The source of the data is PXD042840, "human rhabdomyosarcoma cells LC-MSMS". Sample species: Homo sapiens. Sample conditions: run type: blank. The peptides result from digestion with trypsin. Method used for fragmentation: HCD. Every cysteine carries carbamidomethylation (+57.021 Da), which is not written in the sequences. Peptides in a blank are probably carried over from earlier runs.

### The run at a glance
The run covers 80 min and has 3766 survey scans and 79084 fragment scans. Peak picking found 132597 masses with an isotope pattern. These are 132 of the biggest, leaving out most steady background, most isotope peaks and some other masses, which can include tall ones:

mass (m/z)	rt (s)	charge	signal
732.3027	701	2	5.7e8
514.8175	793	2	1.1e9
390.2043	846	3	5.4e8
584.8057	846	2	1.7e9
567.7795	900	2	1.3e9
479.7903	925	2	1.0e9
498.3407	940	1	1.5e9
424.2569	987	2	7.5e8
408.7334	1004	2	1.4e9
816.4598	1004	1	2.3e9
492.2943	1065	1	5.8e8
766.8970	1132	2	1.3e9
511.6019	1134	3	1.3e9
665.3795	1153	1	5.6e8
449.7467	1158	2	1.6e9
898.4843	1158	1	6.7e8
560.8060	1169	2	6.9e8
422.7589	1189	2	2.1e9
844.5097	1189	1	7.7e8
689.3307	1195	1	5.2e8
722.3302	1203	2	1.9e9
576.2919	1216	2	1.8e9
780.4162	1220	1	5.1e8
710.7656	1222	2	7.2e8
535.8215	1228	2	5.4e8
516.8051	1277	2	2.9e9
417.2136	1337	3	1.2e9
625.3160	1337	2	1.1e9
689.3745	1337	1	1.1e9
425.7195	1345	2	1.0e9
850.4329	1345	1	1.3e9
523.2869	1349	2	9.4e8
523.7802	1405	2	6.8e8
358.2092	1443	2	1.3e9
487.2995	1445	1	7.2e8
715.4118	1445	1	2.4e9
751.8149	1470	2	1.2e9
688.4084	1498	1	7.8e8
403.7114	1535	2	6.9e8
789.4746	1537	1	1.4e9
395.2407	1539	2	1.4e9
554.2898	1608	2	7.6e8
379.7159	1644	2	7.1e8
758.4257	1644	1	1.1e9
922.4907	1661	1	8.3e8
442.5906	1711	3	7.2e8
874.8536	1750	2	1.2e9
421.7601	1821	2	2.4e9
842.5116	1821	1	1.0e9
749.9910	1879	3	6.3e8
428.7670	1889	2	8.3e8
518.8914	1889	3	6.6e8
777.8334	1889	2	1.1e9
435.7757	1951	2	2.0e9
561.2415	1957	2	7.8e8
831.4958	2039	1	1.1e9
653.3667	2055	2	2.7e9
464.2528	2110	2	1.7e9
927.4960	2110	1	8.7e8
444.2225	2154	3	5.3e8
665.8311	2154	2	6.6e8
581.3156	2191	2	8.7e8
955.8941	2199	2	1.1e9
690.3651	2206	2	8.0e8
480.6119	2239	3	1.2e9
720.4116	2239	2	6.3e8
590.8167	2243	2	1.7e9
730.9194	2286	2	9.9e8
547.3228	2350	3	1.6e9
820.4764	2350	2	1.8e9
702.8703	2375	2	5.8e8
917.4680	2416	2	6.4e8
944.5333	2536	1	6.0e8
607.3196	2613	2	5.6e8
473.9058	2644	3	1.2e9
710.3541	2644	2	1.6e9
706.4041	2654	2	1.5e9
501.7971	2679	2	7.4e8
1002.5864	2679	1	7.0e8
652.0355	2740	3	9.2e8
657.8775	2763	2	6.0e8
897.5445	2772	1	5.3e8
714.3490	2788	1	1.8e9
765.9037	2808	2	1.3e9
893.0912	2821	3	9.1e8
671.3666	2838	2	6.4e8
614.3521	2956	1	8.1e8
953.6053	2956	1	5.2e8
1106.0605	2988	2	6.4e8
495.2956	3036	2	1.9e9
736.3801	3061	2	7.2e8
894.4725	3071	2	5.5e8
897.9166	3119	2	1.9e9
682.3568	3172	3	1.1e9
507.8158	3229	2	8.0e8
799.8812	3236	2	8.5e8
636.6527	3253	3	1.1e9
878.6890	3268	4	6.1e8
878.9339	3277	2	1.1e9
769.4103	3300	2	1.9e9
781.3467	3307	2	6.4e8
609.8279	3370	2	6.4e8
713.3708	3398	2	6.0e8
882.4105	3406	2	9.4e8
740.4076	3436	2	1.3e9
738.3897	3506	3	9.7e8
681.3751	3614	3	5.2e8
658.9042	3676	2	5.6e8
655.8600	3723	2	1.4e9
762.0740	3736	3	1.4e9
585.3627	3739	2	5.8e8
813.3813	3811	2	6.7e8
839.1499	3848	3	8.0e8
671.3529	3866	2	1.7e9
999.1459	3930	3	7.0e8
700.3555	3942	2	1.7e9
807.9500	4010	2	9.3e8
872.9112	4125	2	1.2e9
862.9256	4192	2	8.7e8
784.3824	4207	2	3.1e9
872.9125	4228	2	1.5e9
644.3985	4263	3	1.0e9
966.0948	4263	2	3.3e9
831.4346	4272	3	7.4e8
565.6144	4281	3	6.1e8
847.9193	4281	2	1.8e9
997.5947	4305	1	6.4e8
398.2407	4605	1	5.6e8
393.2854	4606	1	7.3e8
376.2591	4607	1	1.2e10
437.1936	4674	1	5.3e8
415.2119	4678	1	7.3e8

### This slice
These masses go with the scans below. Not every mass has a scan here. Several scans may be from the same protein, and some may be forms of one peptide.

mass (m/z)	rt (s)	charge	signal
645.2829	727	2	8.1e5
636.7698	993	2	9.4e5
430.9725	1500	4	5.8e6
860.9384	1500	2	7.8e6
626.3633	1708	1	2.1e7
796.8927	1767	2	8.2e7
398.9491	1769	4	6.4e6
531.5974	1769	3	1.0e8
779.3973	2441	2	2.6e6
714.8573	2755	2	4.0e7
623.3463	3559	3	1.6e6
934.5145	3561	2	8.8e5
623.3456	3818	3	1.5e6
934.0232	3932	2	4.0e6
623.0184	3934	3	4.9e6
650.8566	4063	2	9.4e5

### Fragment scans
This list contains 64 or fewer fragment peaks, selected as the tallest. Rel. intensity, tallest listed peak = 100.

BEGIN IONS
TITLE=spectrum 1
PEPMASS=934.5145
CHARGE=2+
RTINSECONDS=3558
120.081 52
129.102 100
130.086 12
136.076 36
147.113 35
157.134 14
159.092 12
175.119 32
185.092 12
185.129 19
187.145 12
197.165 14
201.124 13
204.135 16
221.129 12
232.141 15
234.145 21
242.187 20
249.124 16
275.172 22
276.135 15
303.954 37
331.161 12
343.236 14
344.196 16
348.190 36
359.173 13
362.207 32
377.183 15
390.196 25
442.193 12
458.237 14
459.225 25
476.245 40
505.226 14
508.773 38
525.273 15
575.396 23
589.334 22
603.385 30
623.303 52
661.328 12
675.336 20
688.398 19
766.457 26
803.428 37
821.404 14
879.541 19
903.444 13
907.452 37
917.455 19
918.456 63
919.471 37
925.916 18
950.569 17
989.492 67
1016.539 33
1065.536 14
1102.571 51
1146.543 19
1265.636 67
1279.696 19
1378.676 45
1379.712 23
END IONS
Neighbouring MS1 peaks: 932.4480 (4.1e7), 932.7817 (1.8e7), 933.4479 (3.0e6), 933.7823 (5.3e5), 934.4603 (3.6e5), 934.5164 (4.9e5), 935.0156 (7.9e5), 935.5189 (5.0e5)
Annotation: 120.081 = imm. F | 129.102 = y1-18 | 130.086 = y1-17 | 136.076 = imm. Y | 147.113 = y1 | 157.134 = internal-LA-28 | 185.129 = internal-LA | 221.129 = internal-TF-28 | 234.145 = y2 | 242.187 = b2 | 249.124 = internal-TF | 331.161 = y3-17 | 343.236 = b3 | 344.196 = internal-LTF-18 | 348.190 = y3 | 362.207 = internal-LTF | 458.237 = y4-18 | 459.225 = y4-17 | 476.245 = y4 | 525.273 = internal-TFLY | 575.396 = a5 | 589.334 = y5 | 603.385 = b5 | 688.398 = y6 | 766.457 = b6 | 803.428 = y7 | 879.541 = b7 | 918.456 = y8 | 950.569 = b8 | 989.492 = y9 | 1102.571 = y10 | 1265.636 = y11 | 1279.696 = b11
What it could be:
- KLTFLYLAN(deam)DVIQNSK - secure
From: Regulation of nuclear pre-mRNA domain-containing protein 1B (RPRD1B, Q9NQG5) (or a close relative)

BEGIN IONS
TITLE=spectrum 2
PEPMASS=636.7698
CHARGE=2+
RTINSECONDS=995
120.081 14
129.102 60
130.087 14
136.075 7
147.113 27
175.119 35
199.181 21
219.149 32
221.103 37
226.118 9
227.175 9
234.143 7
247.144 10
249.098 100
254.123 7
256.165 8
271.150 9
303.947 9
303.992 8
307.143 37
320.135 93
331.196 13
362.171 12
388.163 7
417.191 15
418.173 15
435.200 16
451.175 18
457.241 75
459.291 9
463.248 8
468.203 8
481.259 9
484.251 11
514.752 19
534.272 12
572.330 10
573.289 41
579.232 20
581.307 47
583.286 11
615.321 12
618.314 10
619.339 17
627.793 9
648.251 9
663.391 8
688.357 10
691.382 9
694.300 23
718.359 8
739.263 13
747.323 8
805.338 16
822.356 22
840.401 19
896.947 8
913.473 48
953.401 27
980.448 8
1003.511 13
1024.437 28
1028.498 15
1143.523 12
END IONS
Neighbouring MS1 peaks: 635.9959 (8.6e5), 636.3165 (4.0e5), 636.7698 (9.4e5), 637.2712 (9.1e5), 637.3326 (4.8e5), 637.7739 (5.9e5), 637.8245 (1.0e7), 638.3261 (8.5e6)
Annotation: 129.102 = y1-18 | 130.087 = y1-17 | 147.113 = y1 | 221.103 = a2 | 249.098 = b2 | 307.143 = y2 | 320.135 = b3 | 388.163 = internal-QCV | 417.191 = y3-18 | 418.173 = y3-17 | 435.200 = y3 | 451.175 = b4 | 468.203 = internal-HAMQ | 534.272 = y4 | 579.232 = b5 | 694.300 = y5 | 739.263 = b6 | 805.338 = y6-17 | 822.356 = y6 | 953.401 = y7 | 1024.437 = y8
What it could be:
- (pyro)-QHAMQCVQCK - secure
From: Four and a half LIM domains protein 2 (FHL2, Q14192)

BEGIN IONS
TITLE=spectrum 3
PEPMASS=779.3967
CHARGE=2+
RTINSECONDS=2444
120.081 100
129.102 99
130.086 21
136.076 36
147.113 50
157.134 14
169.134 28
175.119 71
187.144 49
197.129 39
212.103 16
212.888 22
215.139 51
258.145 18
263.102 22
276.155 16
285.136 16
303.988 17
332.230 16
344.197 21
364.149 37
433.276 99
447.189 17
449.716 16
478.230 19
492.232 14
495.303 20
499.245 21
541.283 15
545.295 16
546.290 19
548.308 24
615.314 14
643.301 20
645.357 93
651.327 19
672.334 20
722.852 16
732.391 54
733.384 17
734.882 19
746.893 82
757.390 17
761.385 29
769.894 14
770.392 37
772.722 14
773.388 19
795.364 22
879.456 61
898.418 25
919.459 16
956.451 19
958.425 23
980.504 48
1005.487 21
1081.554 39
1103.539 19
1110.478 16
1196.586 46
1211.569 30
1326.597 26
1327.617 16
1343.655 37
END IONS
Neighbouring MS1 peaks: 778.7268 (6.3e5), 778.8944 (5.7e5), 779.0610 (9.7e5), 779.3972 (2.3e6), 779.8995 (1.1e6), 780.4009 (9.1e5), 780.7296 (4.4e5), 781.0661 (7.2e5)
Annotation: 120.081 = imm. F | 129.102 = y1-18 | 130.086 = y1-17 | 147.113 = y1 | 187.144 = a2 | 197.129 = b2-18 | 215.139 = b2 | 263.102 = internal-FD | 332.230 = y3 | 344.197 = b3-18 | 364.149 = internal-TFD | 433.276 = y4 | 447.189 = internal-FSPN(deam) | 541.283 = y10^2 | 548.308 = y5 | 645.357 = y6 | 672.334 = y12^2 | 722.852 = y13^2 | 732.391 = y7 | 770.392 = precursor-18^2 | 879.456 = y8 | 980.504 = y9 | 1081.554 = y10 | 1196.586 = y11 | 1343.655 = y12
What it could be:
- LTFDTTFSPN(deam)TGKK - secure
From: Non-selective voltage-gated ion channel VDAC2 (VDAC2, P45880)

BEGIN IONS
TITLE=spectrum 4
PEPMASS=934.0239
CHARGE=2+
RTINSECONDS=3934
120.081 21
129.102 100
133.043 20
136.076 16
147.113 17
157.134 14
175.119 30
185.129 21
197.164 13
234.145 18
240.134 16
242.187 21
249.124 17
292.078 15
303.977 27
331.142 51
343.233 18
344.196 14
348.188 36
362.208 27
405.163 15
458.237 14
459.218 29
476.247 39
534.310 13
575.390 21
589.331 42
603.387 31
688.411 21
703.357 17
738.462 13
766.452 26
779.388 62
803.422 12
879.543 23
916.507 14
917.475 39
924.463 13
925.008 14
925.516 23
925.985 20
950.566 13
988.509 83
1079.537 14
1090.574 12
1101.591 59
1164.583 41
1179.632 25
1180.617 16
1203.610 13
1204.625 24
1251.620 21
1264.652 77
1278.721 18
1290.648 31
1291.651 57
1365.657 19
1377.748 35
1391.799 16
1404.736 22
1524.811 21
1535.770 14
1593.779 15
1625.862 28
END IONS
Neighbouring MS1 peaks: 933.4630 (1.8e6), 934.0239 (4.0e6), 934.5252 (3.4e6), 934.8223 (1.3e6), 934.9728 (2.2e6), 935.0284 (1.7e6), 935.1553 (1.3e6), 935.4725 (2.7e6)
Relative to scan 1, the neutral mass is about 0.98 Da lighter. The peaks in common include that scan's b7, b8, y1, y2, y3, y4, y5 and y7. Moved by the same mass: that scan's b11 to 1278.721, y8 to 917.475, y9 to 988.509, y10 to 1101.591, y11 to 1264.652.
Annotation: 120.081 = imm. F | 129.102 = y1-18 | 136.076 = imm. Y | 147.113 = y1 | 157.134 = internal-LA-28 | 185.129 = internal-LA | 234.145 = y2 | 242.187 = b2 | 249.124 = internal-TF | 343.233 = b3 | 344.196 = internal-LTF-18 | 348.188 = y3 | 362.208 = internal-LTF | 458.237 = y4-18 | 459.218 = y4-17 | 476.247 = y4 | 575.390 = a5 | 589.331 = y5 | 603.387 = b5 | 766.452 = b6 | 803.422 = y7 | 879.543 = b7 | 917.475 = y8 | 925.008 = precursor-18^2 | 925.516 = precursor-17^2 | 950.566 = b8 | 988.509 = y9 | 1101.591 = y10 | 1179.632 = b10 | 1264.652 = y11 | 1278.721 = b11 | 1377.748 = y12 | 1391.799 = b12 | 1524.811 = y13 | 1625.862 = y14
What it could be:
- KLTFLYLANDVIQNSK - secure
From: Regulation of nuclear pre-mRNA domain-containing protein 1B (RPRD1B, Q9NQG5) (or a close relative)
Apparently also in the isolation window: AVCMLSNTTAIAEAWAR (2+, m/z 932.96): 175.119 = y1 | 331.142 = b3 | 703.357 = y6 | 1203.610 = y11 | 1290.648 = y12

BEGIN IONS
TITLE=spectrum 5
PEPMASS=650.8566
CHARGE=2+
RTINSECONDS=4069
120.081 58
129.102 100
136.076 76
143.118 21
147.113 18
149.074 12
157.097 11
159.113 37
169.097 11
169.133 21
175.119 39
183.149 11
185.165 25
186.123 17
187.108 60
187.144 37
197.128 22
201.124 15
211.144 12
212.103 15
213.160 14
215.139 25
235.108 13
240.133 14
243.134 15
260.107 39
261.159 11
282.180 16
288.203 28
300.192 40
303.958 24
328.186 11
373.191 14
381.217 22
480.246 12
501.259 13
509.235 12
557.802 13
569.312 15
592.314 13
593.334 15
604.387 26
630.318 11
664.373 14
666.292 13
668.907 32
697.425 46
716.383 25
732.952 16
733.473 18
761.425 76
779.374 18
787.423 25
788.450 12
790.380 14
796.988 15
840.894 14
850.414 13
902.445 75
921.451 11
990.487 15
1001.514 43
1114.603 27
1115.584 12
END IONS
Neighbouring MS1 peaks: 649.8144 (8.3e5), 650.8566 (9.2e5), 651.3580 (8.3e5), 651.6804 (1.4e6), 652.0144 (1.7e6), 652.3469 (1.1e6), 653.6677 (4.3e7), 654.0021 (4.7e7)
Annotation: 120.081 = imm. F | 159.113 = a2 | 169.097 = b2-18 | 175.119 = y1 | 187.108 = b2 | 282.180 = b3-18 | 300.192 = b3 | 328.186 = internal-LVD | 501.259 = y9^2 | 557.802 = y10^2 | 569.312 = y5 | 716.383 = y6 | 787.423 = y7 | 902.445 = y8 | 1001.514 = y9 | 1114.603 = y10
What it could be:
- SVLVDAFSHVAR - secure
From: Regulation of nuclear pre-mRNA domain-containing protein 1B (RPRD1B, Q9NQG5)

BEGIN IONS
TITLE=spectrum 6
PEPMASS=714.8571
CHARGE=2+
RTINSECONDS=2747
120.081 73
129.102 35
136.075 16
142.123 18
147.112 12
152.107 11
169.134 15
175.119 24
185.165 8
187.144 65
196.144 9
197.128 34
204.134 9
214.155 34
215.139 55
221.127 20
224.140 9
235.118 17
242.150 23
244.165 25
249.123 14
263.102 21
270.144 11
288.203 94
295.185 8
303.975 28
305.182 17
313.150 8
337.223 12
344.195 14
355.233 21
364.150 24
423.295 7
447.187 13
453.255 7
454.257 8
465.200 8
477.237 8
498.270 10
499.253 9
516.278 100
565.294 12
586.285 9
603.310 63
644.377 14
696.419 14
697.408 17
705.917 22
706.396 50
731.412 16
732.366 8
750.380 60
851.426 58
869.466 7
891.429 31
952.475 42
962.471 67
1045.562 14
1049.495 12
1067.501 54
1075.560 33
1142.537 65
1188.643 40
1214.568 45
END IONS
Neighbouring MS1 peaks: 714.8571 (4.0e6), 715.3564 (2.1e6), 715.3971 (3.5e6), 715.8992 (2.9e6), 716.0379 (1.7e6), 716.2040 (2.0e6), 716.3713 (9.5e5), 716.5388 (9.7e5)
Compared with scan 3, this peptide measures about 129.08 Da lighter. The peaks in common include scan 3's b2 and y1. Shifted by that mass: scan 3's y6 to 516.278 (y5 here), y7 to 603.310 (y6 here), y8 to 750.380 (y7 here), y9 to 851.426 (y8 here), y10 to 952.475 (y9 here).
Annotation: 120.081 = imm. F | 129.102 = y1-18 | 147.112 = y1 | 187.144 = a2 | 197.128 = b2-18 | 204.134 = y2 | 215.139 = b2 | 221.127 = internal-TF-28 | 249.123 = internal-TF | 263.102 = internal-FD | 305.182 = y3 | 313.150 = internal-PNT | 344.195 = b3-18 | 364.150 = internal-TFD | 465.200 = internal-TFDT | 477.237 = b4 | 498.270 = y5-18 | 499.253 = y5-17 | 516.278 = y5 | 586.285 = y6-17 | 603.310 = y6 | 732.366 = y7-18 | 750.380 = y7 | 851.426 = y8 | 952.475 = y9 | 1049.495 = y10-18 | 1067.501 = y10 | 1214.568 = y11
What it could be:
- LTFDTTFSPNTGK - secure
From: Non-selective voltage-gated ion channel VDAC2 (VDAC2, P45880)
Apparently also in the isolation window: QILIACSPVSSVR (2+, m/z 715.40): 175.119 = y1 | 242.150 = b2 | 355.233 = b3 | 644.377 = y6 | 962.471 = y9 | 1075.560 = y10 | 1188.643 = y11

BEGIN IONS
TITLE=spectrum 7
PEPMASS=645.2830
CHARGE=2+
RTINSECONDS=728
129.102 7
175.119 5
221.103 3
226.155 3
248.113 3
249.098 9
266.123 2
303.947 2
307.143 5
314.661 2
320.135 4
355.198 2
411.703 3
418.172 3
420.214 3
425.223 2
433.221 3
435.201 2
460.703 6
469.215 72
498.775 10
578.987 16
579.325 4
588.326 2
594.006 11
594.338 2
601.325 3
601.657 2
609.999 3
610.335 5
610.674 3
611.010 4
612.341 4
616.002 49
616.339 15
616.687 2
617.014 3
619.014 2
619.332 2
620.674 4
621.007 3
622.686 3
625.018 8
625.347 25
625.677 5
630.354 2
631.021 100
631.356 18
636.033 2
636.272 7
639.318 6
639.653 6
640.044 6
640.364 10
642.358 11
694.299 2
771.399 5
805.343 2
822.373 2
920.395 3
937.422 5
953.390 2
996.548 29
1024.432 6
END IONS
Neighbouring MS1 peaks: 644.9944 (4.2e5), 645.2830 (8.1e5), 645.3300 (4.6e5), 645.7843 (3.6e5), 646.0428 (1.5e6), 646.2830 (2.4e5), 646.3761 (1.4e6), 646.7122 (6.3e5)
Against scan 2, this peptide measures about 17.03 Da heavier. Shared peaks include scan 2's y2, y3, y5, y7 and y8. Shifted by that mass: that scan's b2 to 266.123.
Annotation: 129.102 = y1-18 | 248.113 = b2-18 | 249.098 = b2-17 | 266.123 = b2 | 307.143 = y2 | 320.135 = b3-17 | 418.172 = y3-17 | 435.201 = y3 | 636.272 = precursor-18^2 | 694.299 = y5 | 953.390 = y7 | 1024.432 = y8
What it could be:
- QHAMQCVQCK - probable
From: Four and a half LIM domains protein 2 (FHL2, Q14192)

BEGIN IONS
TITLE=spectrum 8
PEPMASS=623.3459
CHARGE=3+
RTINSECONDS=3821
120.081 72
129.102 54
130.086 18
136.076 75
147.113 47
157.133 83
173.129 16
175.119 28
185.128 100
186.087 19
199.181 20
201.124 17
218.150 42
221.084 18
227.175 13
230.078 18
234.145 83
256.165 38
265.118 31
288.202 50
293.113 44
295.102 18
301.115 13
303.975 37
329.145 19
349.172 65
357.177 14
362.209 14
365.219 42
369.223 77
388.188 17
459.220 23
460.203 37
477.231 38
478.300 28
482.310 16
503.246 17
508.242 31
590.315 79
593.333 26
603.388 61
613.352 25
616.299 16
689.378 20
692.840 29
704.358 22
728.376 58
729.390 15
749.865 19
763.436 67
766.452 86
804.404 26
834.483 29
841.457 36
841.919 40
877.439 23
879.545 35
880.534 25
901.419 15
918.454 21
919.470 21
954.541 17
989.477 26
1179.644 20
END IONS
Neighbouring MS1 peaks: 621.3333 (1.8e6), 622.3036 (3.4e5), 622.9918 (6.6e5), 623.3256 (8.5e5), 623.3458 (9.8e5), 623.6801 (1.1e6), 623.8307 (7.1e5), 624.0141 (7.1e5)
The same neutral mass as scan 1, in a different charge state, but 4 min later. A modification may sit on another residue here, which would move the fragments between the two sites. Recurring here: scan 1's b5, b6, b7, y1, y2, y8 and y9.
Annotation: 120.081 = imm. F | 129.102 = y1-18 | 130.086 = y1-17 | 136.076 = imm. Y | 147.113 = y1 | 234.145 = y2 | 301.115 = internal-AND | 329.145 = internal-NDV | 349.172 = y3 | 357.177 = internal-IQN(deam) | 362.209 = internal-LTF | 459.220 = y4-18 | 460.203 = y4-17 | 477.231 = y4 | 590.315 = y5 | 603.388 = b5 | 689.378 = y6 | 766.452 = b6 | 804.404 = y7 | 879.545 = b7 | 901.419 = y8-17 | 918.454 = y8 | 989.477 = y9 | 1179.644 = b10
What it could be:
- KLTFLYLANDVIQN(deam)SK - secure
From: Regulation of nuclear pre-mRNA domain-containing protein 1B (RPRD1B, Q9NQG5) (or a close relative)

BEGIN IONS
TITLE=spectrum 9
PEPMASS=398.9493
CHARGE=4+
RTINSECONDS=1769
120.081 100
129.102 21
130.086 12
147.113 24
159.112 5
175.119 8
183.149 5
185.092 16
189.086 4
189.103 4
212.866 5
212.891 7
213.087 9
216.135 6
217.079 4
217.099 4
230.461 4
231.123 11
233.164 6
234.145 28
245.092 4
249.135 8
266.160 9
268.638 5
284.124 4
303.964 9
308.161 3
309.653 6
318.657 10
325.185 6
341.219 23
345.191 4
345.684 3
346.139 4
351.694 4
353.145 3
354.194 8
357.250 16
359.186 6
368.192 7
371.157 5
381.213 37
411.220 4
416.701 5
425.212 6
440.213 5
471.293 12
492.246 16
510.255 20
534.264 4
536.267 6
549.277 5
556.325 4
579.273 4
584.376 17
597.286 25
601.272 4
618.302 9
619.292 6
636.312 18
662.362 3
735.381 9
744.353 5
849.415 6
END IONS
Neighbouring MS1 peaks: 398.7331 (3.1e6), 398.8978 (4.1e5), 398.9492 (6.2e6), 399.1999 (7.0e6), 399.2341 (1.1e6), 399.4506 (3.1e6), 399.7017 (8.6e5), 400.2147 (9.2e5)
Annotation: 120.081 = imm. F | 129.102 = y1-18 | 130.086 = y1-17 | 147.113 = y1 | 216.135 = y2-18 | 234.145 = y2 | 249.135 = b2-17 | 266.160 = b2 | 284.124 = internal-PDA | 309.653 = b6-18^2 | 318.657 = b6^2 | 359.186 = b7-18^2 | 368.192 = b7^2 | 371.157 = internal-PDAS | 381.213 = y3 | 416.701 = b8-17^2 | 425.212 = b8^2 | 492.246 = y4-18 | 510.255 = y4 | 549.277 = b5 | 579.273 = y5-18 | 597.286 = y5 | 618.302 = b6-18 | 636.312 = b6 | 735.381 = b7 | 744.353 = y6 | 849.415 = b8
What it could be:
- KHPDASVNFSEFSK - secure
From: High mobility group protein B1 (HMGB1, P09429)
Apparently also in the isolation window: DPLNPIK (2+, m/z 398.73): 213.087 = b2 | 357.250 = y3 | 440.213 = b4 | 471.293 = y4 | 584.376 = y5

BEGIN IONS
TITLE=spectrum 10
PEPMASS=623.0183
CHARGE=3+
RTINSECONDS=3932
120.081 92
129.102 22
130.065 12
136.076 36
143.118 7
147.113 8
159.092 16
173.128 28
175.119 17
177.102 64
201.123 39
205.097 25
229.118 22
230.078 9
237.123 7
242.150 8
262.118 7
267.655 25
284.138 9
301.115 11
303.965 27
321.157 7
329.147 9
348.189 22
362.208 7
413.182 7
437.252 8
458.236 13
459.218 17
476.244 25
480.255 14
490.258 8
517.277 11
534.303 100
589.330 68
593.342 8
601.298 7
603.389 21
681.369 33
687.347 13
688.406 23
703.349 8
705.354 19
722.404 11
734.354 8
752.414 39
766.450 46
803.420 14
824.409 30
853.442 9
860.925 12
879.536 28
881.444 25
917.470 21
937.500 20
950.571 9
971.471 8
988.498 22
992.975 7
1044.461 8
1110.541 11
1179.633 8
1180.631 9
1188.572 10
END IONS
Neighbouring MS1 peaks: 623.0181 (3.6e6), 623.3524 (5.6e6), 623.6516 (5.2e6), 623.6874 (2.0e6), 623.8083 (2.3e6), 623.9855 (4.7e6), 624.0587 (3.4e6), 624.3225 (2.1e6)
Same neutral mass as scan 4, at another charge and at about the same time. Recurring here: scan 4's b10, y1, y3, y4, y5, y7, y8 and y9.
Annotation: 120.081 = imm. F | 129.102 = y1-18 | 136.076 = imm. Y | 147.113 = y1 | 301.115 = internal-AND | 329.147 = internal-NDV | 348.189 = y3 | 362.208 = internal-LTF | 458.236 = y4-18 | 459.218 = y4-17 | 476.244 = y4 | 589.330 = y5 | 603.389 = b5 | 688.406 = y6 | 766.450 = b6 | 803.420 = y7 | 879.536 = b7 | 917.470 = y8 | 950.571 = b8 | 971.471 = y9-17 | 988.498 = y9 | 1179.633 = b10 | 1180.631 = b10+i
What it could be:
- KLTFLYLANDVIQNSK - secure
From: Regulation of nuclear pre-mRNA domain-containing protein 1B (RPRD1B, Q9NQG5) (or a close relative)
Apparently also in the isolation window: KFDLNSPWEAFPVYR (3+, m/z 623.65): 175.119 = y1 | 437.252 = y3 | 534.303 = y4 | 681.369 = y5 | 705.354 = b6 | 752.414 = y6 | 1188.572 = b10

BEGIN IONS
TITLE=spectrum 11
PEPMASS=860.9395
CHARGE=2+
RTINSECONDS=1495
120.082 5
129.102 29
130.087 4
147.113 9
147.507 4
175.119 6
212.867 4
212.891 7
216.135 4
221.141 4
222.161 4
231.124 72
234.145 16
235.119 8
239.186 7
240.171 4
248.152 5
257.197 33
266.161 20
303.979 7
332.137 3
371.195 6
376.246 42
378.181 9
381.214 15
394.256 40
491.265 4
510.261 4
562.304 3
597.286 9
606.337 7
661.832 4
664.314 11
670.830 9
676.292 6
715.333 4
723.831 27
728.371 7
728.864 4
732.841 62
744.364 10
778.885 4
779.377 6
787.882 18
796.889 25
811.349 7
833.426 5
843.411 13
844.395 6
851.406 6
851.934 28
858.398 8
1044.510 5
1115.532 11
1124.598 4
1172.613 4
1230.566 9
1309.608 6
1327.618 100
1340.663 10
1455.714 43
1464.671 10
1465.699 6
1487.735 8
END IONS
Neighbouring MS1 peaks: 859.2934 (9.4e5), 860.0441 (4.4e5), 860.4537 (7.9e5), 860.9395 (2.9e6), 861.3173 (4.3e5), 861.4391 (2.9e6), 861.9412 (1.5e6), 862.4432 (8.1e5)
Against scan 9, this peptide measures about 128.10 Da heavier. The peaks in common include that scan's y1, y2, y3, y4, y5 and y6. Shifted by that mass: that scan's b2 to 394.256 (b3 here).
Annotation: 120.082 = imm. F | 129.102 = y1-18 | 130.087 = y1-17 | 147.113 = y1 | 216.135 = y2-18 | 234.145 = y2 | 235.119 = internal-HP | 239.186 = b2-18 | 240.171 = b2-17 | 257.197 = b2 | 266.161 = internal-KH | 376.246 = b3-18 | 381.214 = y3 | 394.256 = b3 | 510.261 = y4 | 597.286 = y5 | 606.337 = b5 | 661.832 = b12-18^2 | 664.314 = y12^2 | 670.830 = b12^2 | 723.831 = y13-18^2 | 732.841 = y13^2 | 744.364 = y6 | 778.885 = b14-18^2 | 779.377 = b14-17^2 | 787.882 = b14^2 | 796.889 = y14^2 | 851.934 = precursor-18^2 | 858.398 = y7 | 1044.510 = y9 | 1115.532 = y10 | 1124.598 = b10 | 1230.566 = y11 | 1309.608 = y12-18 | 1327.618 = y12 | 1340.663 = b12 | 1464.671 = y13 | 1487.735 = b13
What it could be:
- KKHPDASVNFSEFSK - secure
From: High mobility group protein B1 (HMGB1, P09429)

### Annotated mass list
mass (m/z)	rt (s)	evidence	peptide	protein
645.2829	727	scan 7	QHAMQCVQCK	FHL2
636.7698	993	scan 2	(pyro)-QHAMQCVQCK	FHL2
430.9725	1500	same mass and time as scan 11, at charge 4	KKHPDASVNFSEFSK	HMGB1
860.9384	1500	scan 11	KKHPDASVNFSEFSK	HMGB1
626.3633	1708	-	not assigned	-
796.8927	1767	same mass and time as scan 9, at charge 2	KHPDASVNFSEFSK	HMGB1
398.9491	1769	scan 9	KHPDASVNFSEFSK	HMGB1
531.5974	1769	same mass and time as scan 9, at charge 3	KHPDASVNFSEFSK	HMGB1
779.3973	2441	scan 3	LTFDTTFSPN(deam)TGKK	VDAC2
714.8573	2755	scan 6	LTFDTTFSPNTGK	VDAC2
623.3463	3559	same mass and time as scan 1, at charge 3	KLTFLYLAN(deam)DVIQNSK	RPRD1B (or a close relative)
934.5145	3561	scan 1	KLTFLYLAN(deam)DVIQNSK	RPRD1B (or a close relative)
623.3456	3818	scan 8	KLTFLYLANDVIQN(deam)SK	RPRD1B (or a close relative)
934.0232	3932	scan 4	KLTFLYLANDVIQNSK	RPRD1B (or a close relative)
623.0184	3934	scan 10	KLTFLYLANDVIQNSK	RPRD1B (or a close relative)
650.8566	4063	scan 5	SVLVDAFSHVAR	RPRD1B

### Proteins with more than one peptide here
- Scans 1, 4, 5, 8 and 10: 2 peptides of Regulation of nuclear pre-mRNA domain-containing protein 1B (RPRD1B, Q9NQG5). These scans cover residues 56-71 and 83-94 of its 326 residues. 1 of the peptides could also come from a close relative.
- Scans 3 and 6: 2 peptides of Non-selective voltage-gated ion channel VDAC2 (VDAC2, P45880). These scans cover residues 108-121 of its 294 residues.
- Scans 9 and 11: 2 peptides of High mobility group protein B1 (HMGB1, P09429). These scans cover residues 29-43 of its 215 residues.